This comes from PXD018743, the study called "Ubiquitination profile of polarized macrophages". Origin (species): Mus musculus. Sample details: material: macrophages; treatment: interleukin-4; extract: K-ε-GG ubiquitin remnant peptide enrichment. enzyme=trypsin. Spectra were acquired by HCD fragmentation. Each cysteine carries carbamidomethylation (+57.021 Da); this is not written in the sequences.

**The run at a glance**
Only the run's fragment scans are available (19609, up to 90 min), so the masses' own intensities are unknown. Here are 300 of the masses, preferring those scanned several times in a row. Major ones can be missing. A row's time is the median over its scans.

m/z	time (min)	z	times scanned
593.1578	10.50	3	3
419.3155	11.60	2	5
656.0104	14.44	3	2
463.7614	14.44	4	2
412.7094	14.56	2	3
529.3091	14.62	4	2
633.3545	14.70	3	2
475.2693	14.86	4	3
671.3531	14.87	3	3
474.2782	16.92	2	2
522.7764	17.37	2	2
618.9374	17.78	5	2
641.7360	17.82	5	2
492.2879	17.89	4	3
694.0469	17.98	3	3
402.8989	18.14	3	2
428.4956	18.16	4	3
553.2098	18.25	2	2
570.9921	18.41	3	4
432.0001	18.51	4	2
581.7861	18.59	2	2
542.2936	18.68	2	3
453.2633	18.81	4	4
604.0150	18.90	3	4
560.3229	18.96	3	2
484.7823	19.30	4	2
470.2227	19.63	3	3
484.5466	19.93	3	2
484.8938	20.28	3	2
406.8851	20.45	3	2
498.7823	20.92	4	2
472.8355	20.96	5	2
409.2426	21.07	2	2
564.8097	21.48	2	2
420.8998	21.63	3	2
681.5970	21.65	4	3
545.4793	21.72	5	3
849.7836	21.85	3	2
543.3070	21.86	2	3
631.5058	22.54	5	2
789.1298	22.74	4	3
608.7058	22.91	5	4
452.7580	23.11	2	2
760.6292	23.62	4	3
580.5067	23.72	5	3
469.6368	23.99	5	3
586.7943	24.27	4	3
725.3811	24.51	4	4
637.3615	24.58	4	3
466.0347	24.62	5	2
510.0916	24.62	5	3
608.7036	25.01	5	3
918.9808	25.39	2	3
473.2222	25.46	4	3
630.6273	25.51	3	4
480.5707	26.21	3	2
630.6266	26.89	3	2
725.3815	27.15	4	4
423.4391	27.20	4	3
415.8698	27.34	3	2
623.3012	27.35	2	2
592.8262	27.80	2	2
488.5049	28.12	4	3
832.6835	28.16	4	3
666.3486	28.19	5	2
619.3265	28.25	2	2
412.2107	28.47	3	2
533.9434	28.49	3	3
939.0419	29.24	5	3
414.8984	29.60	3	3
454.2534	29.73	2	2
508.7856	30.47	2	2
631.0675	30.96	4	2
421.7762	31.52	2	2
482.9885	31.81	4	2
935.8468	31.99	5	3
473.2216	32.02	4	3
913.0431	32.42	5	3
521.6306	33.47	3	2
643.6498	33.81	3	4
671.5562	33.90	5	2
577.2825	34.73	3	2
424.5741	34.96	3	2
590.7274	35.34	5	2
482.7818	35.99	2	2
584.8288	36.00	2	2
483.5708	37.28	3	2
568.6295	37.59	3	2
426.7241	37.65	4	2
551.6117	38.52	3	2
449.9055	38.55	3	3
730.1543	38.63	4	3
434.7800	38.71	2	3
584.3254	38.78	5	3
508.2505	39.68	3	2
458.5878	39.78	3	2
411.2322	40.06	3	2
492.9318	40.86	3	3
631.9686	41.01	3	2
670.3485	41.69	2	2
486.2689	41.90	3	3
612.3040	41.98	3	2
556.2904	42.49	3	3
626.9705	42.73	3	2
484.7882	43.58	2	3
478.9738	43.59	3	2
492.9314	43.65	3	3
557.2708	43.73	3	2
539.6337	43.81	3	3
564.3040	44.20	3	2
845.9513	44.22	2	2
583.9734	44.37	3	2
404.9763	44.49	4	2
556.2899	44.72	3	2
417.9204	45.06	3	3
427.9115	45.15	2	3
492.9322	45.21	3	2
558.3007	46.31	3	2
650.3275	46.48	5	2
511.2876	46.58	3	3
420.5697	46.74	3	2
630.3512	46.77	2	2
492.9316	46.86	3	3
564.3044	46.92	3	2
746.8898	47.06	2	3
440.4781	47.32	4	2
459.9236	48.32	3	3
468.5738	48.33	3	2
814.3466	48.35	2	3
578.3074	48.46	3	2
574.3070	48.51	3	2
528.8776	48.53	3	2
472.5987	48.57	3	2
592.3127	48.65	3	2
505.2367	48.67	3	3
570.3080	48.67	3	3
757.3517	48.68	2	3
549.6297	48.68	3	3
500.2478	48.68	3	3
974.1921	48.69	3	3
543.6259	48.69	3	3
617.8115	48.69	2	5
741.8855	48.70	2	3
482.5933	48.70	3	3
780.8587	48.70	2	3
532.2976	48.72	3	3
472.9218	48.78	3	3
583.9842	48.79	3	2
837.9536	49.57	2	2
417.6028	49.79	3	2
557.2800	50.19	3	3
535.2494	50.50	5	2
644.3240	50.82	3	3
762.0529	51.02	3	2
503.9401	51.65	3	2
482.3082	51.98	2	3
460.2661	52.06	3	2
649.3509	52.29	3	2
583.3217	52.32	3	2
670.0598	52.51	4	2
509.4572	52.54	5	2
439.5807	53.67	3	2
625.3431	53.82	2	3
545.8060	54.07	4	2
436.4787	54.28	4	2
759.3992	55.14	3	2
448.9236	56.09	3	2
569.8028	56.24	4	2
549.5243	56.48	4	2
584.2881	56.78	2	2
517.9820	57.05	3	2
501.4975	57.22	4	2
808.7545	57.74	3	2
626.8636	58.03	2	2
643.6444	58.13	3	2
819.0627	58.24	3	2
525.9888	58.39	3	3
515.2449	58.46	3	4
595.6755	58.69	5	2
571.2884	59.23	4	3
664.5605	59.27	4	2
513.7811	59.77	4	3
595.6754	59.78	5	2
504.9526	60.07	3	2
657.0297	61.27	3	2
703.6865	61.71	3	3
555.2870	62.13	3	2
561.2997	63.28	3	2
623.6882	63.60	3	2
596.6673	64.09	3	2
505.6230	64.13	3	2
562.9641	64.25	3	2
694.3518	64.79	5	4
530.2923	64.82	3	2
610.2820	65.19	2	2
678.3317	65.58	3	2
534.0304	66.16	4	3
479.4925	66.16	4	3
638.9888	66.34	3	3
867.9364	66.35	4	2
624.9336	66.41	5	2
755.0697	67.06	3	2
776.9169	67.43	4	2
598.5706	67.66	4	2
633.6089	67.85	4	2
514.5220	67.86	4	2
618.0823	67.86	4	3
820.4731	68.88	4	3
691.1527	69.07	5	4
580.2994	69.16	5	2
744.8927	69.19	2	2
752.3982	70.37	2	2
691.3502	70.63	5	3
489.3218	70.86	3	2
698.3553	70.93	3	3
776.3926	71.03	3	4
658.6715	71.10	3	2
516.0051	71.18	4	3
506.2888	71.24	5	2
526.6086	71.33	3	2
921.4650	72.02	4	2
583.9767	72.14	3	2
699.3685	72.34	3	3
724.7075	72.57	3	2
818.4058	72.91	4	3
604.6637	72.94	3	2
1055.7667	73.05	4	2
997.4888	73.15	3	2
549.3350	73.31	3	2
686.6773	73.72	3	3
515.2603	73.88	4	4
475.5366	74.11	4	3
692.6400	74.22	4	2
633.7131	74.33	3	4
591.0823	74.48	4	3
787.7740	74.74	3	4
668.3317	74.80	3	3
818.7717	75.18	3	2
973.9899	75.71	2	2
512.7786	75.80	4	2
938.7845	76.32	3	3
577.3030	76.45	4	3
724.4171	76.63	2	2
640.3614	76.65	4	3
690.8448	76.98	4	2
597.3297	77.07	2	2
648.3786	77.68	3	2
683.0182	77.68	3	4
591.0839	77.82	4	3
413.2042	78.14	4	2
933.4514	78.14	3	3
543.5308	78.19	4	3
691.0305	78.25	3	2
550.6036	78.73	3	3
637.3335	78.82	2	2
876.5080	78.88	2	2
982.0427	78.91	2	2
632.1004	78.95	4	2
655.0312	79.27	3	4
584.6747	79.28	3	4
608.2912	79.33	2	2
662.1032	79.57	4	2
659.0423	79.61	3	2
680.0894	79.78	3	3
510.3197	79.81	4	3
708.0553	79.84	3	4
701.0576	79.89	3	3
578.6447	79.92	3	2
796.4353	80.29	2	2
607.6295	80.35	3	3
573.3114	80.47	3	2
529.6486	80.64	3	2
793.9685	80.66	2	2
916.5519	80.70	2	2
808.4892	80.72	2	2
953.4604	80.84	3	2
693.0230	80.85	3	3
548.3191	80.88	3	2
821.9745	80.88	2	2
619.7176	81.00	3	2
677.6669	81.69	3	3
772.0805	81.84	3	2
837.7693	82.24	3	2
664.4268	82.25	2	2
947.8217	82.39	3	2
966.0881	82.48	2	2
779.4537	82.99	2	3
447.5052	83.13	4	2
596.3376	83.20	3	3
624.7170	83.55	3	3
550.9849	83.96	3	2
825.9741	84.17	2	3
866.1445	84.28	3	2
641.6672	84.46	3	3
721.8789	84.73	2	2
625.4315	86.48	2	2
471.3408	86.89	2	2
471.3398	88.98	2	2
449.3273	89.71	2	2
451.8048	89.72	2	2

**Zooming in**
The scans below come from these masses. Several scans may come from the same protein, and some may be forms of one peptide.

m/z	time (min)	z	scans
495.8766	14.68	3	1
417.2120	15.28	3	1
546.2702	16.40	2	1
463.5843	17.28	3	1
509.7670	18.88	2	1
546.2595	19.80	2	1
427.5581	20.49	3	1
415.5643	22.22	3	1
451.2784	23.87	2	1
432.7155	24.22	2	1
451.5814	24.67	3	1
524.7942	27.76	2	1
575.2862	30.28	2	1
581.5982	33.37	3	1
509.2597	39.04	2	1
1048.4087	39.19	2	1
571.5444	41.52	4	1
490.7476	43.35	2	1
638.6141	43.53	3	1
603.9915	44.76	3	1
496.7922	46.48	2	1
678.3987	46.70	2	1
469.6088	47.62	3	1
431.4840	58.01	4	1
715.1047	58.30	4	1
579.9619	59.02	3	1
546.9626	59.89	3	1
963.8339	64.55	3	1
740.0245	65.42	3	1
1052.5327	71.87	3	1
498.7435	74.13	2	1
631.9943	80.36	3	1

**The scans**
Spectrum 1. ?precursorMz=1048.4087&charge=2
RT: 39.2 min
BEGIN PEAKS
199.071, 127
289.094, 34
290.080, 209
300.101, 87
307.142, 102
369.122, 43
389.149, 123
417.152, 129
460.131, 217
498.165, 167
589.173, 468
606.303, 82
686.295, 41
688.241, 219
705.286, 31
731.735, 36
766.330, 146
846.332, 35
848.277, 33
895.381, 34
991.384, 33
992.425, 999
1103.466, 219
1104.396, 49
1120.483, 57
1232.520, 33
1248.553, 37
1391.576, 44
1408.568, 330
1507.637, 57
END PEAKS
Top candidate: no peptide assigned

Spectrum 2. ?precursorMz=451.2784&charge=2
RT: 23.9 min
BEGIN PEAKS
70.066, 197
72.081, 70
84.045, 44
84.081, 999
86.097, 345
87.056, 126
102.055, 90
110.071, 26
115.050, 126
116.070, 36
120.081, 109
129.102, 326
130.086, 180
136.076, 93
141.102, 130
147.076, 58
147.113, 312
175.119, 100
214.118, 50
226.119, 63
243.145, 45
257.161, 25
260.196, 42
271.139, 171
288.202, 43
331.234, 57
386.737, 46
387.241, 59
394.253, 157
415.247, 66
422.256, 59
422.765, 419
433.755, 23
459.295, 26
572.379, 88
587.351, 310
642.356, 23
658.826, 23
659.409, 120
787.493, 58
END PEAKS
Top candidate: K(+114.04)SLQAIK [very high, 99%]
Protein: WASH complex subunit 4 (Washc4, Q3UMB9)
Peak annotations: 147.113 [y1], 260.196 [y2], 331.234 [y3], 459.295 [y4], 572.379 [y5], 659.409 [y6], 642.356 [b5], 129.102 [y1-H2O], 130.086 [y1-NH3], 84.045 [imm(Q-NH3)], 84.081 [imm(K-NH3)], 86.097 [imm(L/I)]

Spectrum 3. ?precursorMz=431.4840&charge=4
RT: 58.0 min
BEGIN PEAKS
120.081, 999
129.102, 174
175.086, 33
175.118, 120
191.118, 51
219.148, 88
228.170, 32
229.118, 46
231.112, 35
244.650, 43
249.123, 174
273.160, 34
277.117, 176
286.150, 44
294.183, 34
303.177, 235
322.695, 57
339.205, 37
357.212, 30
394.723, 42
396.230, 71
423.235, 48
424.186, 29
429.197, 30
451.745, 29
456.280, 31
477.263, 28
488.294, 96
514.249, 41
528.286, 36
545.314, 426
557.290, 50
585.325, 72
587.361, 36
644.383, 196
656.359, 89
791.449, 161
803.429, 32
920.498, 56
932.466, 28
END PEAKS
Top candidate: VKLDEAFEFVK(+114.04)QR [very high, 99%]
Protein: Dual specificity protein phosphatase 1 (Dusp1, P28563)
Peak annotations: 175.118 [y1], 303.177 [y2], 545.314 [y3], 273.160 [y3²⁺], 644.383 [y4], 322.695 [y4²⁺], 791.449 [y5], 396.230 [y5²⁺], 920.498 [y6], 228.170 [b2], 456.280 [b4], 585.325 [b5], 656.359 [b6], 803.429 [b7], 932.466 [b8], 286.150 [y2-NH3], 528.286 [y3-NH3], 451.745 [y6-H2O²⁺], 229.118 [int. LD], 249.123 [int. FE-CO], 277.117 [int. FE], 357.212 [int. KLD], 424.186 [int. FEF], 429.197 [int. LDEA], 120.081 [imm(F)]

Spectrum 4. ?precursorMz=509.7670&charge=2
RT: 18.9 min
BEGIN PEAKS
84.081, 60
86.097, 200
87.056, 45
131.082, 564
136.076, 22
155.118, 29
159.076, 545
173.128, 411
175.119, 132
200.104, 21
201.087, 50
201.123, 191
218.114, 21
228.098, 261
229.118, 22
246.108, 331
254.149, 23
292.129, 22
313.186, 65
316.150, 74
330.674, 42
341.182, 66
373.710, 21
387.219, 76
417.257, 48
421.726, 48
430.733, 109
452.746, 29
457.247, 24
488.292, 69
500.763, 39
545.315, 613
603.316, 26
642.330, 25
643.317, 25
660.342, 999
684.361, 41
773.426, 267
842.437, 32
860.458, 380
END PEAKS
Top candidate: SASLDGAK(+114.04)R [very high, 99%]
Protein: Dual specificity protein phosphatase 1 (Dusp1, P28563)
Peak annotations: 175.119 [y1], 417.257 [y2], 488.292 [y3], 545.315 [y4], 660.342 [y5], 330.674 [y5²⁺], 773.426 [y6], 387.219 [y6²⁺], 860.458 [y7], 430.733 [y7²⁺], 159.076 [b2], 246.108 [b3], 642.330 [y5-H2O], 643.317 [y5-NH3], 421.726 [y7-H2O²⁺], 457.247 [y8-H2O²⁺], 228.098 [b3-H2O], 341.182 [b4-H2O], 131.082 [a2], 218.114 [a3], 500.763 [parent-H2O²⁺], 173.128 [int. SL-CO], 201.123 [int. SL], 229.118 [int. LD], 316.150 [int. SLD], 86.097 [imm(L/I)]

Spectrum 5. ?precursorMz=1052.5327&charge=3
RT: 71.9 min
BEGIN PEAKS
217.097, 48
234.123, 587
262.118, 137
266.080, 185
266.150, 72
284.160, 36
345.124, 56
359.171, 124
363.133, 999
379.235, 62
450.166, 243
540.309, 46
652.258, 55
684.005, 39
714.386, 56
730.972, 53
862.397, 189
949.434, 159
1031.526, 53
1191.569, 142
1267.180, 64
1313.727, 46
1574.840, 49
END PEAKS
Top candidate: NFPVSIPVHPTNSALNYLK(+114.04)SPITTSPSC [high, 90%]
Protein: Dual specificity protein phosphatase 1 (Dusp1, P28563)
Peak annotations: 266.080 [y2], 363.133 [y3], 450.166 [y4], 652.258 [y6], 862.397 [y8], 949.434 [y9], 1191.569 [y10], 262.118 [b2], 359.171 [b3], 1574.840 [b15], 345.124 [y3-H2O], 234.123 [a2], 266.150 [int. PVS-H2O], 284.160 [int. PVS]

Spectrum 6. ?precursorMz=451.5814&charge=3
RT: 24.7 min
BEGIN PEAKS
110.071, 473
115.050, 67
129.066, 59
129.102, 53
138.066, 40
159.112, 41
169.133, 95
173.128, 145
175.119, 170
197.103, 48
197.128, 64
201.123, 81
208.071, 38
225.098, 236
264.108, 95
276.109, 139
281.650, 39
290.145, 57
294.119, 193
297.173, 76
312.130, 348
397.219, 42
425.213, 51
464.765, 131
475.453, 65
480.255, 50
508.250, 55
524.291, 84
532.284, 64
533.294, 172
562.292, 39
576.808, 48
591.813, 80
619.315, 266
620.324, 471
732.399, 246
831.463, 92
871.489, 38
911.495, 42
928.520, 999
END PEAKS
Top candidate: LSSHPVLSK(+114.04)DR [very high, 99%]
Protein: Sorting nexin-5 (Snx5, Q9D8U8)
Peak annotations: 175.119 [y1], 290.145 [y2], 532.284 [y3], 619.315 [y4], 732.399 [y5], 831.463 [y6], 928.520 [y7], 464.765 [y7²⁺], 533.294 [y8²⁺], 576.808 [y9²⁺], 620.324 [y10²⁺], 201.123 [b2], 425.213 [b4], 911.495 [y7-NH3], 524.291 [y8-H2O²⁺], 173.128 [a2], 397.219 [a4], 169.133 [int. PV-CO], 197.103 [int. SH-CO], 197.128 [int. PV], 225.098 [int. SH], 294.119 [int. SSH-H2O], 312.130 [int. SSH], 110.071 [imm(H)]

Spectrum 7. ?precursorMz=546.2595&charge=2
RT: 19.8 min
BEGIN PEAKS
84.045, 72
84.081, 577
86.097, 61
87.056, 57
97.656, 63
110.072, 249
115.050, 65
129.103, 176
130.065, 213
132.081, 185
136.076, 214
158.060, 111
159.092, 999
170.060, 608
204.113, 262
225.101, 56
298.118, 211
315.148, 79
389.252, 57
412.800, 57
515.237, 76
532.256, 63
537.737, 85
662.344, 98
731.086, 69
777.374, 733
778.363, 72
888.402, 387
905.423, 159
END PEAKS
Top candidate: WQDDTGK(+114.04)K [very high, 98%]
Protein: Large ribosomal subunit protein uL3 (Rpl3, P27659)
Peak annotations: 389.252 [y2], 662.344 [y5], 777.374 [y6], 905.423 [y7], 315.148 [b2], 129.103 [y1-H2O], 888.402 [y7-NH3], 298.118 [b2-NH3], 537.737 [parent-NH3²⁺], 84.045 [imm(Q-NH3)], 84.081 [imm(K-NH3)], 159.092 [imm(W)]

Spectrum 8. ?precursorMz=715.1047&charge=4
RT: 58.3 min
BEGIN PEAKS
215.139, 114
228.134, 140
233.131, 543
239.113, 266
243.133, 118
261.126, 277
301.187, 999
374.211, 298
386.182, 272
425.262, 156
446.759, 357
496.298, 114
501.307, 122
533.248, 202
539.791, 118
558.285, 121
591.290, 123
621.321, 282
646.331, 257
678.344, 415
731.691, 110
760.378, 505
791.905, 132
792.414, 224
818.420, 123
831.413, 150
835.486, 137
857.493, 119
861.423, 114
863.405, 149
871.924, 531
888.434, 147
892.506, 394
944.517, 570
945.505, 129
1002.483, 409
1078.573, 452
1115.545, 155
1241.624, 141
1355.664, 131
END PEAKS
Top candidate: THFFLNAGNLCNLNYGEGPK(+114.04)AHIR [very high, 99%]
Protein: Sorting and assembly machinery component 50 homolog (Samm50, Q8BGH2)
Peak annotations: 425.262 [y3], 496.298 [y4], 835.486 [y6], 892.506 [y7], 446.759 [y7²⁺], 1078.573 [y9], 539.791 [y9²⁺], 1241.624 [y10], 621.321 [y10²⁺], 1355.664 [y11], 678.344 [y11²⁺], 791.905 [y13²⁺], 871.924 [y14²⁺], 239.113 [b2], 386.182 [b3], 533.248 [b4], 646.331 [b5], 760.378 [b6], 831.413 [b7], 888.434 [b8], 1002.483 [b9], 558.285 [b10²⁺], 863.405 [y14-NH3²⁺], 228.134 [int. LN]

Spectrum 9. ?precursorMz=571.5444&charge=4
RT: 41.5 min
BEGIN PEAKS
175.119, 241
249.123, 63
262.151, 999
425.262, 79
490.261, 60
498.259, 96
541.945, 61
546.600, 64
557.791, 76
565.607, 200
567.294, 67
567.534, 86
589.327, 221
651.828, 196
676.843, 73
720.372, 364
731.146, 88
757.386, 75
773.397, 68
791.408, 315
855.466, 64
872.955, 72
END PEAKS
Top candidate: KESGHSLK(+114.04)SSLSHAMVIDSR [moderate, 70%]; else K(+114.04)ESGHSLKSSLSHAMVIDSR [very low, 20%]
The fragments leave the site open.
Protein: Sorting and assembly machinery component 50 homolog (Samm50, Q8BGH2)
Peak annotations, taking the likeliest candidate: 175.119 [y1], 262.151 [y2], 490.261 [y4], 589.327 [y5], 720.372 [y6], 791.408 [y7], 651.828 [y12²⁺], 872.955 [y15²⁺], 498.259 [b13³⁺], 773.397 [y7-H2O]

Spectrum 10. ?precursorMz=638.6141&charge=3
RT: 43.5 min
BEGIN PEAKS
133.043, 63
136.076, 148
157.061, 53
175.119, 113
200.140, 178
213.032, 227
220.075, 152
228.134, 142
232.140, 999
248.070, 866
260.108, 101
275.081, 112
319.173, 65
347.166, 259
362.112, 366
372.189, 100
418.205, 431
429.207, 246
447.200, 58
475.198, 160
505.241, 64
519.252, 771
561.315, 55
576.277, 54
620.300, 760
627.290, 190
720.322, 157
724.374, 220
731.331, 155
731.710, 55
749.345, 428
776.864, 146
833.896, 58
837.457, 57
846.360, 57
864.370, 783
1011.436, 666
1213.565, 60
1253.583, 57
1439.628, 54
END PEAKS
Top candidate: SCNLGEK(+114.04)FDETTADGR [very high, 99%]
Protein: Fatty acid-binding protein 5 (Fabp5, Q05816)
Peak annotations: 175.119 [y1], 232.140 [y2], 347.166 [y3], 418.205 [y4], 519.252 [y5], 620.300 [y6], 749.345 [y7], 864.370 [y8], 1011.436 [y9], 1253.583 [y10], 627.290 [y10²⁺], 1439.628 [y12], 720.322 [y12²⁺], 776.864 [y13²⁺], 248.070 [b2], 362.112 [b3], 475.198 [b4], 731.331 [y7-H2O], 846.360 [y8-H2O], 220.075 [a2], 447.200 [a4], 200.140 [int. NL-CO], 228.134 [int. NL], 275.081 [int. CN], 372.189 [int. EK(+114.04)], 429.207 [int. GEK(+114.04)], 505.241 [int. K(+114.04)FD], 576.277 [int. GEK(+114.04)F], 133.043 [imm(C(cam))]

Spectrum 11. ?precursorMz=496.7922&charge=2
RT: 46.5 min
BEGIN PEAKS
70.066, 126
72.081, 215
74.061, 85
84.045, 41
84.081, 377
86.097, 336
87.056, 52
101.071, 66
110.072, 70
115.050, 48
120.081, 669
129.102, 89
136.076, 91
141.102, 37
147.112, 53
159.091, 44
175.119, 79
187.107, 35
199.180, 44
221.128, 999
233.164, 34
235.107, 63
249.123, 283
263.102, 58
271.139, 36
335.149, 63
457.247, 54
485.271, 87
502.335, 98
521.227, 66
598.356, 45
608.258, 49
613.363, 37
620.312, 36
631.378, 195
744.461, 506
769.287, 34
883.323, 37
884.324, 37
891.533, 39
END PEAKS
Top candidate: TFLEK(+114.04)LK [very high, 99%]
Protein: Glycylpeptide N-tetradecanoyltransferase 1 (Nmt1, O70310) (or a close relative)
Peak annotations: 147.112 [y1], 502.335 [y3], 631.378 [y4], 744.461 [y5], 891.533 [y6], 249.123 [b2], 129.102 [y1-H2O], 613.363 [y4-H2O], 74.061 [a1], 221.128 [a2], 485.271 [int. LEK(+114.04)], 598.356 [int. LEK(+114.04)L], 84.045 [imm(E-H2O)], 84.081 [imm(K-NH3)], 86.097 [imm(L/I)], 120.081 [imm(F)]

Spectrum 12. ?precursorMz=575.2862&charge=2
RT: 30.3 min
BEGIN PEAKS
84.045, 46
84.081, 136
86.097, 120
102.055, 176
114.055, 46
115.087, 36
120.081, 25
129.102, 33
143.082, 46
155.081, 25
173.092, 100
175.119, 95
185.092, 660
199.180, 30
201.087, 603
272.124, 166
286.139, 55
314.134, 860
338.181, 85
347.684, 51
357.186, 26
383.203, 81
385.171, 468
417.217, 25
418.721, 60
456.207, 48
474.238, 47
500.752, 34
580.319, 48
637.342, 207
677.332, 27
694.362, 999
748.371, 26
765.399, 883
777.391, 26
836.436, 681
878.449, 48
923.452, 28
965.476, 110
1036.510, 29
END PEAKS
Top candidate: (+42.01)-AAEAAGGK(+114.04)YR [very high, 99%]
Protein: Exocyst complex component 4 (Exoc4, O35382)
Peak annotations: 175.119 [y1], 338.181 [y2], 580.319 [y3], 637.342 [y4], 694.362 [y5], 347.684 [y5²⁺], 765.399 [y6], 383.203 [y6²⁺], 836.436 [y7], 418.721 [y7²⁺], 965.476 [y8], 1036.510 [y9], 114.055 [b1], 185.092 [b2], 314.134 [b3], 385.171 [b4], 456.207 [b5], 677.332 [y5-NH3], 748.371 [y6-NH3], 474.238 [y8-H2O²⁺], 286.139 [a3], 115.087 [int. AA-CO], 143.082 [int. AA], 173.092 [int. AE-CO], 201.087 [int. AE], 272.124 [int. AEA], 357.186 [int. GGK(+114.04)], 84.045 [imm(E-H2O)], 102.055 [imm(E)]

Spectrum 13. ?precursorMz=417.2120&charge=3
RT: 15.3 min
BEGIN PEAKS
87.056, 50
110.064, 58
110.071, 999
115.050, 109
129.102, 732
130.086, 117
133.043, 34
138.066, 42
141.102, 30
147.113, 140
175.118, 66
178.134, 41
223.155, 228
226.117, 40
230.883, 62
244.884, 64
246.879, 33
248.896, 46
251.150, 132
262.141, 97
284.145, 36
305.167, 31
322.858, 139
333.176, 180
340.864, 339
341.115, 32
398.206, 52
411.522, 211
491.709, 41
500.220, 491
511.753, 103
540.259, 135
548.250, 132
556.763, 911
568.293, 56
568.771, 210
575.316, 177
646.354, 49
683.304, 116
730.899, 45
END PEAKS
Top candidate: IKDSCAK(+114.04)ADK [high, 90%]
Protein: Sorting nexin-5 (Snx5, Q9D8U8)
Peak annotations: 147.113 [y1], 262.141 [y2], 333.176 [y3], 575.316 [y4], 646.354 [y5], 568.771 [y9²⁺], 129.102 [y1-H2O], 130.086 [y1-NH3], 133.043 [imm(C(cam))]

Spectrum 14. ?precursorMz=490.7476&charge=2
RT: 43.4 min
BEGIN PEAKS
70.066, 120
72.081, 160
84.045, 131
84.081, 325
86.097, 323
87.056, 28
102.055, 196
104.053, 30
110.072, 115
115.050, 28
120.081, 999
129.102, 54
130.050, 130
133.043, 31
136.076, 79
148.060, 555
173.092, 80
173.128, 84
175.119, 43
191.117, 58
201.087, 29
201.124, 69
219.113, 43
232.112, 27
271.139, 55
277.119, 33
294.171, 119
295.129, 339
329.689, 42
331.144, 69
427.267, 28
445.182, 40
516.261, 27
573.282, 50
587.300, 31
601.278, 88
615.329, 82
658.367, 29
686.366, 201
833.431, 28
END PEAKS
Top candidate: IK(+114.04)CVAFE [high, 95%]
Protein: Galectin-1 (Lgals1, P16045)
Peak annotations: 148.060 [y1], 295.129 [y2], 516.261 [b3], 615.329 [b4], 686.366 [b5], 833.431 [b6], 130.050 [y1-H2O], 277.119 [y2-H2O], 658.367 [a5], 191.117 [int. AF-CO], 219.113 [int. AF], 331.144 [int. CVA], 573.282 [int. K(+114.04)CVA], 72.081 [imm(V)], 84.045 [imm(E-H2O)], 86.097 [imm(L/I)], 102.055 [imm(E)], 120.081 [imm(F)], 133.043 [imm(C(cam))]

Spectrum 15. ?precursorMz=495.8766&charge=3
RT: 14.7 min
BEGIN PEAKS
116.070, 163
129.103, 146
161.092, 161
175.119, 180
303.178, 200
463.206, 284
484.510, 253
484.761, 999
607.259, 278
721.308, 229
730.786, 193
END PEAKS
Top candidate: TSK(+114.04)SSCNGSCGAR [high, 90%]
Protein: Serine/threonine-protein kinase 17B (Stk17b, Q8BG48)
Peak annotations: 175.119 [y1], 303.178 [y3], 463.206 [y4], 607.259 [y6], 721.308 [y7], 161.092 [a2]

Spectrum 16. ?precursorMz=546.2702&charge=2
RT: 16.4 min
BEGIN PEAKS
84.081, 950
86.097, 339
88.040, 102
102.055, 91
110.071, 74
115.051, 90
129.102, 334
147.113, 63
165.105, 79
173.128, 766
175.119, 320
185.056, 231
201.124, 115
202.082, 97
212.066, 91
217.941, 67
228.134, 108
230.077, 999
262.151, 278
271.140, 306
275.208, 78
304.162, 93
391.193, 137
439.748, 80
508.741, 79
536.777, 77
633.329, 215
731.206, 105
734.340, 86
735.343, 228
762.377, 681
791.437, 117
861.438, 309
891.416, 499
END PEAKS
Top candidate: TVETK(+114.04)DER [moderate, 70%]; else something unlisted [very low, 30%]
Protein: Bridging integrator 2 (Bin2, D3Z6Q9), if the peptide is right
Peak annotations: 175.119 [y1], 304.162 [y2], 762.377 [y5], 891.416 [y6], 201.124 [b2], 173.128 [a2], 88.040 [imm(D)], 102.055 [imm(E)]

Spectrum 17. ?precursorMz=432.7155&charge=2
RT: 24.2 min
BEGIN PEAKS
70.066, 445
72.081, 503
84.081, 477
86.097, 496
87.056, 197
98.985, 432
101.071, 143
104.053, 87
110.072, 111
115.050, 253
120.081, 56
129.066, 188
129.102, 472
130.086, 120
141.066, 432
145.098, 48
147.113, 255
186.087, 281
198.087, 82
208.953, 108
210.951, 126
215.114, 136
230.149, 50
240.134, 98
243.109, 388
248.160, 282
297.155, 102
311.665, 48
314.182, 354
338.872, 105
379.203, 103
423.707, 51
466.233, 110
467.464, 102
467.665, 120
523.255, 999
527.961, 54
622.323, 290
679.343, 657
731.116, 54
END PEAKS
Top candidate: GGAGVGSMTK [very high, 99%]
Protein: Small ribosomal subunit protein eS19 (Rps19, Q9CZX8)
Peak annotations: 147.113 [y1], 248.160 [y2], 379.203 [y3], 466.233 [y4], 523.255 [y5], 622.323 [y6], 311.665 [y6²⁺], 679.343 [y7], 115.050 [b2], 186.087 [b3], 243.109 [b4], 129.102 [y1-H2O], 130.086 [y1-NH3], 230.149 [y2-H2O], 87.056 [a2], 215.114 [a4], 423.707 [parent-H2O²⁺], 101.071 [int. GA-CO], 129.066 [int. GA], 72.081 [imm(V)], 84.081 [imm(K-NH3)], 104.053 [imm(M)]

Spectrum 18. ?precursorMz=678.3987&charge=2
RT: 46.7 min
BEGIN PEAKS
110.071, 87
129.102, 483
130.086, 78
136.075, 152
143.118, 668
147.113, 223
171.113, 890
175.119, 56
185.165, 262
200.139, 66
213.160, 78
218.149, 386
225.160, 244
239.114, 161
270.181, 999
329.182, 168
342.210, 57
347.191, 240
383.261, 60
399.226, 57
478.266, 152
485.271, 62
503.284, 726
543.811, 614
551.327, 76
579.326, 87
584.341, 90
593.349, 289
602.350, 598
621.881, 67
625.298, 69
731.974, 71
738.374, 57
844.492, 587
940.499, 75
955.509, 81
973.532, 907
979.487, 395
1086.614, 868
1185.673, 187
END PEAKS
Top candidate: GIVLEK(+114.04)VGVEAK [very high, 99%]
Protein: Small ribosomal subunit protein uS12 (Rps23, P62267)
Peak annotations: 147.113 [y1], 218.149 [y2], 347.191 [y3], 503.284 [y5], 602.350 [y6], 844.492 [y7], 973.532 [y8], 1086.614 [y9], 543.811 [y9²⁺], 1185.673 [y10], 593.349 [y10²⁺], 171.113 [b2], 270.181 [b3], 383.261 [b4], 129.102 [y1-H2O], 130.086 [y1-NH3], 200.139 [y2-H2O], 329.182 [y3-H2O], 485.271 [y5-H2O], 584.341 [y6-H2O], 955.509 [y8-H2O], 478.266 [y8-H2O²⁺], 143.118 [a2], 185.165 [int. IV-CO], 213.160 [int. IV]

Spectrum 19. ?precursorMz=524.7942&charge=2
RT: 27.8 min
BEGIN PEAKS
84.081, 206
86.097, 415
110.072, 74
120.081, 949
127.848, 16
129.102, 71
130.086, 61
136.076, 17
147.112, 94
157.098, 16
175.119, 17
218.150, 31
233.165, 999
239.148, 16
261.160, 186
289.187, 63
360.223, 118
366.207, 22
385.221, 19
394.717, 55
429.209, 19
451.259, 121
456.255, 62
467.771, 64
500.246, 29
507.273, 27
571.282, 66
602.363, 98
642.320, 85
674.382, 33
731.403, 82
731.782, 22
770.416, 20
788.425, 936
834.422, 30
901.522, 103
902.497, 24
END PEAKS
Top candidate: FLGEK(+114.04)AAAK [very high, 99%]
Protein: Trafficking protein particle complex subunit 12 (Trappc12, Q8K2L8)
Peak annotations: 147.112 [y1], 218.150 [y2], 289.187 [y3], 360.223 [y4], 602.363 [y5], 731.403 [y6], 366.207 [y6²⁺], 788.425 [y7], 394.717 [y7²⁺], 901.522 [y8], 451.259 [y8²⁺], 261.160 [b2], 129.102 [y1-H2O], 130.086 [y1-NH3], 770.416 [y7-H2O], 429.209 [b4-H2O], 233.165 [a2], 385.221 [int. K(+114.04)AA], 456.255 [int. K(+114.04)AAA], 500.246 [int. GEK(+114.04)A], 84.081 [imm(K-NH3)], 86.097 [imm(L/I)], 120.081 [imm(F)]

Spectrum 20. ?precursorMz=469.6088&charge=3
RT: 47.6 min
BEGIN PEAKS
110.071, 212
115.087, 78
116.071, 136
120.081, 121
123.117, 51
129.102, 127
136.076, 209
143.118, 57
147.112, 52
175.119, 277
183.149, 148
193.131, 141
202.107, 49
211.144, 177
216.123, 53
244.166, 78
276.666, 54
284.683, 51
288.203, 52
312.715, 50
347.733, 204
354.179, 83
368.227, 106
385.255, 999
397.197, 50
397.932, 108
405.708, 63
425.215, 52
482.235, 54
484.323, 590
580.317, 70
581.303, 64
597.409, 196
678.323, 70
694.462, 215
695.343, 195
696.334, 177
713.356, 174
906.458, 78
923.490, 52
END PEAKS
Top candidate: QK(+114.04)AGVDPLVPLR [very high, 99%]
Protein: N-acetyl-D-glucosamine kinase (Nagk, Q9QZ08)
Peak annotations: 175.119 [y1], 288.203 [y2], 385.255 [y3], 193.131 [y3²⁺], 484.323 [y4], 597.409 [y5], 694.462 [y6], 347.733 [y6²⁺], 713.356 [b6], 405.708 [b7²⁺], 923.490 [b8], 368.227 [y3-NH3], 354.179 [b2-NH3], 425.215 [b3-NH3], 482.235 [b4-NH3], 580.317 [b5-H2O], 581.303 [b5-NH3], 695.343 [b6-H2O], 696.334 [b6-NH3], 397.197 [b7-NH3²⁺], 906.458 [b8-NH3], 183.149 [int. PL-CO], 211.144 [int. PL]

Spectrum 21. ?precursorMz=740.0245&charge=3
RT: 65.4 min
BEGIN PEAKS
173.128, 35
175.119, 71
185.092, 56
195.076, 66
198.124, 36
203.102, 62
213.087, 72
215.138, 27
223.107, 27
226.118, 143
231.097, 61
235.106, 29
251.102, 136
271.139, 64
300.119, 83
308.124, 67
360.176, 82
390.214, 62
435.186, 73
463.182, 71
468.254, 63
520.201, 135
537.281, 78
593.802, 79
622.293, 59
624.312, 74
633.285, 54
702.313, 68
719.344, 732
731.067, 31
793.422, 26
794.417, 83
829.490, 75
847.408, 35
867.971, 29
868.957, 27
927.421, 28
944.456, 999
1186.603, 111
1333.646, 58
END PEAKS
Top candidate: ETSYGLSFFK(+114.04)PQPGNFER [very high, 99%]
Protein: Sorting and assembly machinery component 50 homolog (Samm50, Q8BGH2)
Peak annotations: 175.119 [y1], 226.118 [y3²⁺], 622.293 [y5], 719.344 [y6], 360.176 [y6²⁺], 847.408 [y7], 944.456 [y8], 1186.603 [y9], 593.802 [y9²⁺], 231.097 [b2], 702.313 [y6-NH3], 927.421 [y8-NH3], 213.087 [b2-H2O], 300.119 [b3-H2O], 463.182 [b4-H2O], 520.201 [b5-H2O], 633.285 [b6-H2O], 203.102 [a2], 223.107 [int. SY-CO], 235.106 [int. SF], 251.102 [int. SY], 308.124 [int. SYG], 390.214 [int. FK(+114.04)], 468.254 [int. K(+114.04)PQ], 537.281 [int. FFK(+114.04)], 624.312 [int. SFFK(+114.04)]

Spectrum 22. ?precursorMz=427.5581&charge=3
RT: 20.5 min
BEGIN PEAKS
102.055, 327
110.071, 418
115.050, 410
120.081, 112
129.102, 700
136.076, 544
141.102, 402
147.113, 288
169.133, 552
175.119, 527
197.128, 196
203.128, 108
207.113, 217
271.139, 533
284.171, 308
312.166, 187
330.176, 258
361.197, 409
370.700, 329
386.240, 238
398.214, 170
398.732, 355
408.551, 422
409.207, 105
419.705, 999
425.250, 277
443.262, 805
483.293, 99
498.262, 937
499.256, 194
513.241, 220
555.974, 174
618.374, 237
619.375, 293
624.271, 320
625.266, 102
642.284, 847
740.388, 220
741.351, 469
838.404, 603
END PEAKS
Top candidate: K(+114.04)SIPVEDNHK [very high, 99%]
Protein: Dual specificity protein phosphatase 1 (Dusp1, P28563)
Peak annotations: 147.113 [y1], 284.171 [y2], 398.214 [y3], 513.241 [y4], 642.284 [y5], 741.351 [y6], 838.404 [y7], 419.705 [y7²⁺], 330.176 [b2], 443.262 [b3], 499.256 [b8²⁺], 129.102 [y1-H2O], 624.271 [y5-H2O], 312.166 [b2-H2O], 425.250 [b3-H2O], 169.133 [int. PV-CO], 197.128 [int. PV], 102.055 [imm(E)], 110.071 [imm(H)]

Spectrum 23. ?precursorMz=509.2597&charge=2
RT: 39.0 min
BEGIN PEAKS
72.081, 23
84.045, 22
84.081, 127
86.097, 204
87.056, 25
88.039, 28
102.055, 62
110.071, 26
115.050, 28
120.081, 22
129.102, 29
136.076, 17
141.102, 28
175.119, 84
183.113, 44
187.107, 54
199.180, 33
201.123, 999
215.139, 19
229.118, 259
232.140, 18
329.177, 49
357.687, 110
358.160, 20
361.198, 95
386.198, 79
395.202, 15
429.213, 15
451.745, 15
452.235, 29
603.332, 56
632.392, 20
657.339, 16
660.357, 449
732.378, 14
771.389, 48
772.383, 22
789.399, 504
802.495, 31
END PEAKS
Top candidate: DLEGK(+114.04)WR [very high, 99%]
Protein: Fatty acid-binding protein 5 (Fabp5, Q05816)
Peak annotations: 175.119 [y1], 361.198 [y2], 603.332 [y3], 660.357 [y4], 789.399 [y5], 395.202 [y5²⁺], 451.745 [y6²⁺], 229.118 [b2], 358.160 [b3], 771.389 [y5-H2O], 386.198 [y5-H2O²⁺], 88.039 [a1], 201.123 [a2], 84.045 [imm(E-H2O)], 86.097 [imm(L/I)], 102.055 [imm(E)]

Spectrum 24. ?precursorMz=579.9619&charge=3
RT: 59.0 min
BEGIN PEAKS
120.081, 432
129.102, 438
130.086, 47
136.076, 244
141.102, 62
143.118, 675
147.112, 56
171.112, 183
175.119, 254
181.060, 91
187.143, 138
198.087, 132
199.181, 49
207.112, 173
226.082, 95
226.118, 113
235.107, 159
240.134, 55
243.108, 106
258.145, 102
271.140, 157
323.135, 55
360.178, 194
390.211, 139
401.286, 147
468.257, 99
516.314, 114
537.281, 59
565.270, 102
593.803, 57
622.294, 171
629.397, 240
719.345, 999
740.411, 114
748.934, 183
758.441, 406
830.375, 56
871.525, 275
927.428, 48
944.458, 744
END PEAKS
Against scan 21, this peptide measures about 480.19 Da lighter. Shared peaks include scan 21's y1, y3²⁺, y5, y6, y6²⁺, y8 and y9²⁺.
Top candidate: GLSFFK(+114.04)PQPGNFER [very high, 99%]
Protein: Sorting and assembly machinery component 50 homolog (Samm50, Q8BGH2)
Peak annotations: 175.119 [y1], 226.118 [y3²⁺], 565.270 [y4], 622.294 [y5], 719.345 [y6], 360.178 [y6²⁺], 944.458 [y8], 593.803 [y9²⁺], 171.112 [b2], 258.145 [b3], 830.375 [y7-NH3], 927.428 [y8-NH3], 240.134 [b3-H2O], 143.118 [a2], 207.112 [int. SF-CO], 235.107 [int. SF], 390.211 [int. FK(+114.04)], 468.257 [int. K(+114.04)PQ], 537.281 [int. FFK(+114.04)], 120.081 [imm(F)]

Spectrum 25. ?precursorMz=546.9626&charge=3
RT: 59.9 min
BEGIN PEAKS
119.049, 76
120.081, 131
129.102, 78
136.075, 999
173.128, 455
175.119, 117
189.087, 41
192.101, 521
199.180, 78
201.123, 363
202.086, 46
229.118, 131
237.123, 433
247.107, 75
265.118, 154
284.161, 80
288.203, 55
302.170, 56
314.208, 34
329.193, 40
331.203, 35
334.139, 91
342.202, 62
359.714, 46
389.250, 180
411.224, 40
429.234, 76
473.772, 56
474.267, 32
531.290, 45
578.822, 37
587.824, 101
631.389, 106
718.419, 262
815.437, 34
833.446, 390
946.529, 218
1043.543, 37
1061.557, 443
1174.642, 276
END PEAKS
Top candidate: YTSILDLDSK(+114.04)TLR [very high, 99%]
Protein: Guanine nucleotide exchange protein SMCR8 (Smcr8, Q3UMB5)
Peak annotations: 175.119 [y1], 288.203 [y2], 389.250 [y3], 631.389 [y4], 718.419 [y5], 359.714 [y5²⁺], 833.446 [y6], 946.529 [y7], 473.772 [y7²⁺], 1061.557 [y8], 1174.642 [y9], 587.824 [y9²⁺], 265.118 [b2], 815.437 [y6-H2O], 1043.543 [y8-H2O], 578.822 [y9-H2O²⁺], 247.107 [b2-H2O], 334.139 [b3-H2O], 237.123 [a2], 173.128 [int. SI-CO], 189.087 [int. TS], 201.123 [int. SI], 229.118 [int. LD], 284.161 [int. TSI-H2O], 302.170 [int. TSI], 314.208 [int. SIL], 342.202 [int. ILD], 429.234 [int. SILD], 136.075 [imm(Y)]

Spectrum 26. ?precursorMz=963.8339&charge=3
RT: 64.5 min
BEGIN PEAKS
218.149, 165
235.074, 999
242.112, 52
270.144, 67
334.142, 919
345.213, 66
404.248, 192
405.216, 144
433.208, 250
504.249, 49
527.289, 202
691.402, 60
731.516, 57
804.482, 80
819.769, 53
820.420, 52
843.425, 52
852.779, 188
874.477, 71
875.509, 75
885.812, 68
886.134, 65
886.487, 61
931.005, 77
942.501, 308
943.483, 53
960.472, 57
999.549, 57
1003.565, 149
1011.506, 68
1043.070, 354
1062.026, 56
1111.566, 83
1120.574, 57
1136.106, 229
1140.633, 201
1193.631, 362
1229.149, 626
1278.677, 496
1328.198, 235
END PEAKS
Top candidate: SM(+15.99)VVADSVSHITQHLQHQALSSISVAK [very high, 99%]
Protein: WASH complex subunit 4 (Washc4, Q3UMB9)
Peak annotations: 218.149 [y2], 404.248 [y4], 691.402 [y7], 804.482 [y8], 875.509 [y9], 1003.565 [y10], 1140.633 [y11], 874.477 [y16²⁺], 931.005 [y17²⁺], 999.549 [y18²⁺], 1043.070 [y19²⁺], 1136.106 [y21²⁺], 1193.631 [y22²⁺], 1229.149 [y23²⁺], 1278.677 [y24²⁺], 1328.198 [y25²⁺], 885.812 [y25³⁺], 235.074 [b2], 334.142 [b3], 433.208 [b4], 504.249 [b5], 270.144 [b3-CH4SO], 405.216 [a4], 942.501 [parent-CH4SO³⁺]

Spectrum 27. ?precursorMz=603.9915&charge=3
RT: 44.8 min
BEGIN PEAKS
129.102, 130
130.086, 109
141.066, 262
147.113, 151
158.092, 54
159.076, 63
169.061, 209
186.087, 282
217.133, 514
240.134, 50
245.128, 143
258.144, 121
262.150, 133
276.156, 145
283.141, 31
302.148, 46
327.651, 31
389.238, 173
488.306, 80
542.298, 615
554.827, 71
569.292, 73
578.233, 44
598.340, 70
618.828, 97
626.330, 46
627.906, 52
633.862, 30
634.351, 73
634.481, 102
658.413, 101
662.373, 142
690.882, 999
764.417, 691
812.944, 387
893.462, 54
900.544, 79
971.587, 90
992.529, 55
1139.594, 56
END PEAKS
Top candidate: ANPFGGASHAK(+114.04)GIVLEK [very high, 99%]
Protein: Small ribosomal subunit protein uS12 (Rps23, P62267)
Peak annotations: 147.113 [y1], 276.156 [y2], 389.238 [y3], 488.306 [y4], 658.413 [y6], 900.544 [y7], 971.587 [y8], 554.827 [y9²⁺], 598.340 [y10²⁺], 633.862 [y11²⁺], 662.373 [y12²⁺], 690.882 [y13²⁺], 764.417 [y14²⁺], 812.944 [y15²⁺], 542.298 [y15³⁺], 186.087 [b2], 283.141 [b3], 129.102 [y1-H2O], 130.086 [y1-NH3], 258.144 [y2-H2O], 169.061 [b2-NH3], 158.092 [a2], 141.066 [int. AS-H2O], 159.076 [int. AS], 217.133 [int. PF-CO], 245.128 [int. PF], 302.148 [int. PFG]

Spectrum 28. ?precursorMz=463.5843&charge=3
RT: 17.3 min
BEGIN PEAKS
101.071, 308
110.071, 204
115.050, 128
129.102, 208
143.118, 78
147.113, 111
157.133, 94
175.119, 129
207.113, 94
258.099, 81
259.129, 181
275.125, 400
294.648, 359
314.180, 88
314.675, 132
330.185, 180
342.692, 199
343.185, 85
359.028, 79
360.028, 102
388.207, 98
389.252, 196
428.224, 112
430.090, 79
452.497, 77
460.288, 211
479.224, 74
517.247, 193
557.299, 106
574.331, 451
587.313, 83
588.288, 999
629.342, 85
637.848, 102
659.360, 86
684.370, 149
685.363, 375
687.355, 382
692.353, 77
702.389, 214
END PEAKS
Top candidate: HHLEAVQNAK(+114.04)K [high, 95%]
Protein: Bridging integrator 2 (Bin2, D3Z6Q9)
Peak annotations: 147.113 [y1], 389.252 [y2], 460.288 [y3], 574.331 [y4], 702.389 [y5], 275.125 [b2], 388.207 [b3], 517.247 [b4], 259.129 [b4²⁺], 588.288 [b5], 294.648 [b5²⁺], 687.355 [b6], 129.102 [y1-H2O], 557.299 [y4-NH3], 685.363 [y5-NH3], 343.185 [y5-NH3²⁺], 659.360 [a6], 314.180 [int. AK(+114.04)], 428.224 [int. NAK(+114.04)], 101.071 [imm(Q)], 110.071 [imm(H)]

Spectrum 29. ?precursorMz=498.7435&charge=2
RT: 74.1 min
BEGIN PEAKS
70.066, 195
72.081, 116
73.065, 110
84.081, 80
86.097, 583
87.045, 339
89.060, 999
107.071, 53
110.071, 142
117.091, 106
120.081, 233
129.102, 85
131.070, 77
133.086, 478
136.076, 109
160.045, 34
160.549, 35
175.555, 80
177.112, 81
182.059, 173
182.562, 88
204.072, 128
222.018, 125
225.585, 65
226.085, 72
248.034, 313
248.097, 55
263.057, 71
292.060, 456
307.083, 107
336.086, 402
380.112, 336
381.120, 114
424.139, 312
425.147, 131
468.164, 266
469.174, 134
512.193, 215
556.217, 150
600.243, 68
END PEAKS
Top candidate: unassigned

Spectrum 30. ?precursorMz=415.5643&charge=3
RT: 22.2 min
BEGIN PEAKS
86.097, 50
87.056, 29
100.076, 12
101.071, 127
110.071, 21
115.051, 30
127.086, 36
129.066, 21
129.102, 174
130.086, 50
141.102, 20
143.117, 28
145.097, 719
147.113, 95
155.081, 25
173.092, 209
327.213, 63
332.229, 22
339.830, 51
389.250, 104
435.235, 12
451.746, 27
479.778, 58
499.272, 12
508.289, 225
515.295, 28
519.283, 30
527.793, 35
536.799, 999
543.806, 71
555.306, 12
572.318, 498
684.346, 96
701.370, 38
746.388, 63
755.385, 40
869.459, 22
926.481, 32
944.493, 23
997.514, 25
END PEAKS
Top candidate: TAGLRPMEK(+114.04)K [very high, 99%]
Protein: Glycylpeptide N-tetradecanoyltransferase 1 (Nmt1, O70310)
Peak annotations: 147.113 [y1], 389.250 [y2], 746.388 [y5], 451.746 [y6²⁺], 508.289 [y7²⁺], 536.799 [y8²⁺], 572.318 [y9²⁺], 173.092 [b2], 129.102 [y1-H2O], 130.086 [y1-NH3], 527.793 [y8-H2O²⁺], 155.081 [b2-H2O], 145.097 [a2], 101.071 [int. AG-CO], 129.066 [int. AG], 327.213 [int. GLR], 86.097 [imm(L/I)]

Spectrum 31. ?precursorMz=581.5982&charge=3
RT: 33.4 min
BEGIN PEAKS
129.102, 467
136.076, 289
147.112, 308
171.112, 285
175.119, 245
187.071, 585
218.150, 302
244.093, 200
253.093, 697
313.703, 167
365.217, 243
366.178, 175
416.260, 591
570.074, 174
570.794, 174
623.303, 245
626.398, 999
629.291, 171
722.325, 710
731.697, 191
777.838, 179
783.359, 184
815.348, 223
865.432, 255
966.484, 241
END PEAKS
Top candidate: LGEGEGSM(+15.99)TK(+114.04)EEFAK [high, 90%]
Protein: Sorting nexin-5 (Snx5, Q9D8U8)
Peak annotations: 147.112 [y1], 218.150 [y2], 365.217 [y3], 623.303 [y5], 865.432 [y6], 966.484 [y7], 629.291 [y10²⁺], 722.325 [y12²⁺], 815.348 [y14²⁺], 171.112 [b2], 129.102 [y1-H2O], 777.838 [y13-H2O²⁺], 783.359 [y14-CH4SO²⁺], 244.093 [int. GEG]

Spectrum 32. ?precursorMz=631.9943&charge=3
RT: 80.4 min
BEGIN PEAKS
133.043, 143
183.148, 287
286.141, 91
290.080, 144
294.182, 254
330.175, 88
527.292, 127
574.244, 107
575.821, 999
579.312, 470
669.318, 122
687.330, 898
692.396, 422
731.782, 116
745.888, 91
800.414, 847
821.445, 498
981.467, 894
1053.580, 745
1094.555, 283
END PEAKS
Top candidate: TK(+114.04)DDIIICEIGEVFK [very high, 99%]
Protein: Sorting and assembly machinery component 50 homolog (Samm50, Q8BGH2)
Peak annotations: 294.182 [y2], 579.312 [y5], 692.396 [y6], 821.445 [y7], 981.467 [y8], 1094.555 [y9], 574.244 [b4], 687.330 [b5], 800.414 [b6], 669.318 [b5-H2O], 286.141 [int. GEV], 290.080 [int. CE], 133.043 [imm(C(cam))]

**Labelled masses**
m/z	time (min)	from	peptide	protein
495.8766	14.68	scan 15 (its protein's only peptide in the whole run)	TSK(+114.04)SSCNGSCGAR	Stk17b (rests on one peptide)
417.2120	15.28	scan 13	IKDSCAK(+114.04)ADK	Snx5
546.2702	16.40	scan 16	TVETK(+114.04)DER (uncertain)	Bin2, if the peptide is right
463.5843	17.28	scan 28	HHLEAVQNAK(+114.04)K	Bin2
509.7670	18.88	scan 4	SASLDGAK(+114.04)R	Dusp1
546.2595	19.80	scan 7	WQDDTGK(+114.04)K	Rpl3
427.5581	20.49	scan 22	K(+114.04)SIPVEDNHK	Dusp1
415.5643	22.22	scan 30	TAGLRPMEK(+114.04)K	Nmt1
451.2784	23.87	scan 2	K(+114.04)SLQAIK	Washc4
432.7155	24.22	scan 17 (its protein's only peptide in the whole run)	GGAGVGSMTK	Rps19 (rests on one peptide)
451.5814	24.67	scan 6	LSSHPVLSK(+114.04)DR	Snx5
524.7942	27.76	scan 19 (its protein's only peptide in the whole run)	FLGEK(+114.04)AAAK	Trappc12 (rests on one peptide)
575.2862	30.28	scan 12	(+42.01)-AAEAAGGK(+114.04)YR	Exoc4
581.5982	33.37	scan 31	LGEGEGSM(+15.99)TK(+114.04)EEFAK	Snx5
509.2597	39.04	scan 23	DLEGK(+114.04)WR	Fabp5
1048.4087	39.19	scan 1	unknown	-
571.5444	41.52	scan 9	KESGHSLK(+114.04)SSLSHAMVIDSR (site uncertain)	Samm50
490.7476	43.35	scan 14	IK(+114.04)CVAFE	Lgals1
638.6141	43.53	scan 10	SCNLGEK(+114.04)FDETTADGR	Fabp5
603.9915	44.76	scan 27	ANPFGGASHAK(+114.04)GIVLEK	Rps23
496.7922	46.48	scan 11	TFLEK(+114.04)LK	Nmt1 (or a close relative)
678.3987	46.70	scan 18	GIVLEK(+114.04)VGVEAK	Rps23
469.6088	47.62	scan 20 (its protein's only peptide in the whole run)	QK(+114.04)AGVDPLVPLR	Nagk (rests on one peptide)
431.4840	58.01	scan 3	VKLDEAFEFVK(+114.04)QR	Dusp1
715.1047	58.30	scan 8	THFFLNAGNLCNLNYGEGPK(+114.04)AHIR	Samm50
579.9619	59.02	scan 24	GLSFFK(+114.04)PQPGNFER	Samm50
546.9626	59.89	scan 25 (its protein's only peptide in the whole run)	YTSILDLDSK(+114.04)TLR	Smcr8 (rests on one peptide)
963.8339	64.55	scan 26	SM(+15.99)VVADSVSHITQHLQHQALSSISVAK	Washc4
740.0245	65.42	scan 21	ETSYGLSFFK(+114.04)PQPGNFER	Samm50
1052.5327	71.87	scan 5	NFPVSIPVHPTNSALNYLK(+114.04)SPITTSPSC	Dusp1
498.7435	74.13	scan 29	unknown	-
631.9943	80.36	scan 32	TK(+114.04)DDIIICEIGEVFK	Samm50

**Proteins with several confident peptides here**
- Scans 2 and 26: 2 peptides of WASH complex subunit 4 (Washc4, Q3UMB9). These scans cover residues 378-384 and 494-520 of its 1173 residues.
- Scans 3, 4, 5 and 22: 4 peptides of Dual specificity protein phosphatase 1 (Dusp1, P28563). These scans cover residues 90-98, 221-230, 279-291 and 340-367 of its 367 residues.
- Scans 6, 13 and 31: 3 peptides of Sorting nexin-5 (Snx5, Q9D8U8). These scans cover residues 109-123, 150-160 and 223-232 of its 404 residues.
- Scans 8, 9, 21, 24 and 32: 5 peptides of Sorting and assembly machinery component 50 homolog (Samm50, Q8BGH2). These scans cover residues 58-72, 169-186, 248-267 and 393-416 of its 469 residues.
- Scans 10 and 23: 2 peptides of Fatty acid-binding protein 5 (Fabp5, Q05816). These scans cover residues 6-12 and 66-81 of its 135 residues.
- Scans 11 and 30: 2 peptides of Glycylpeptide N-tetradecanoyltransferase 1 (Nmt1, O70310). These scans cover residues 335-344 and 460-466 of its 496 residues. 1 of the peptides could also come from a close relative.
- Scans 18 and 27: 2 peptides of Small ribosomal subunit protein uS12 (Rps23, P62267). These scans cover residues 38-60 of its 143 residues.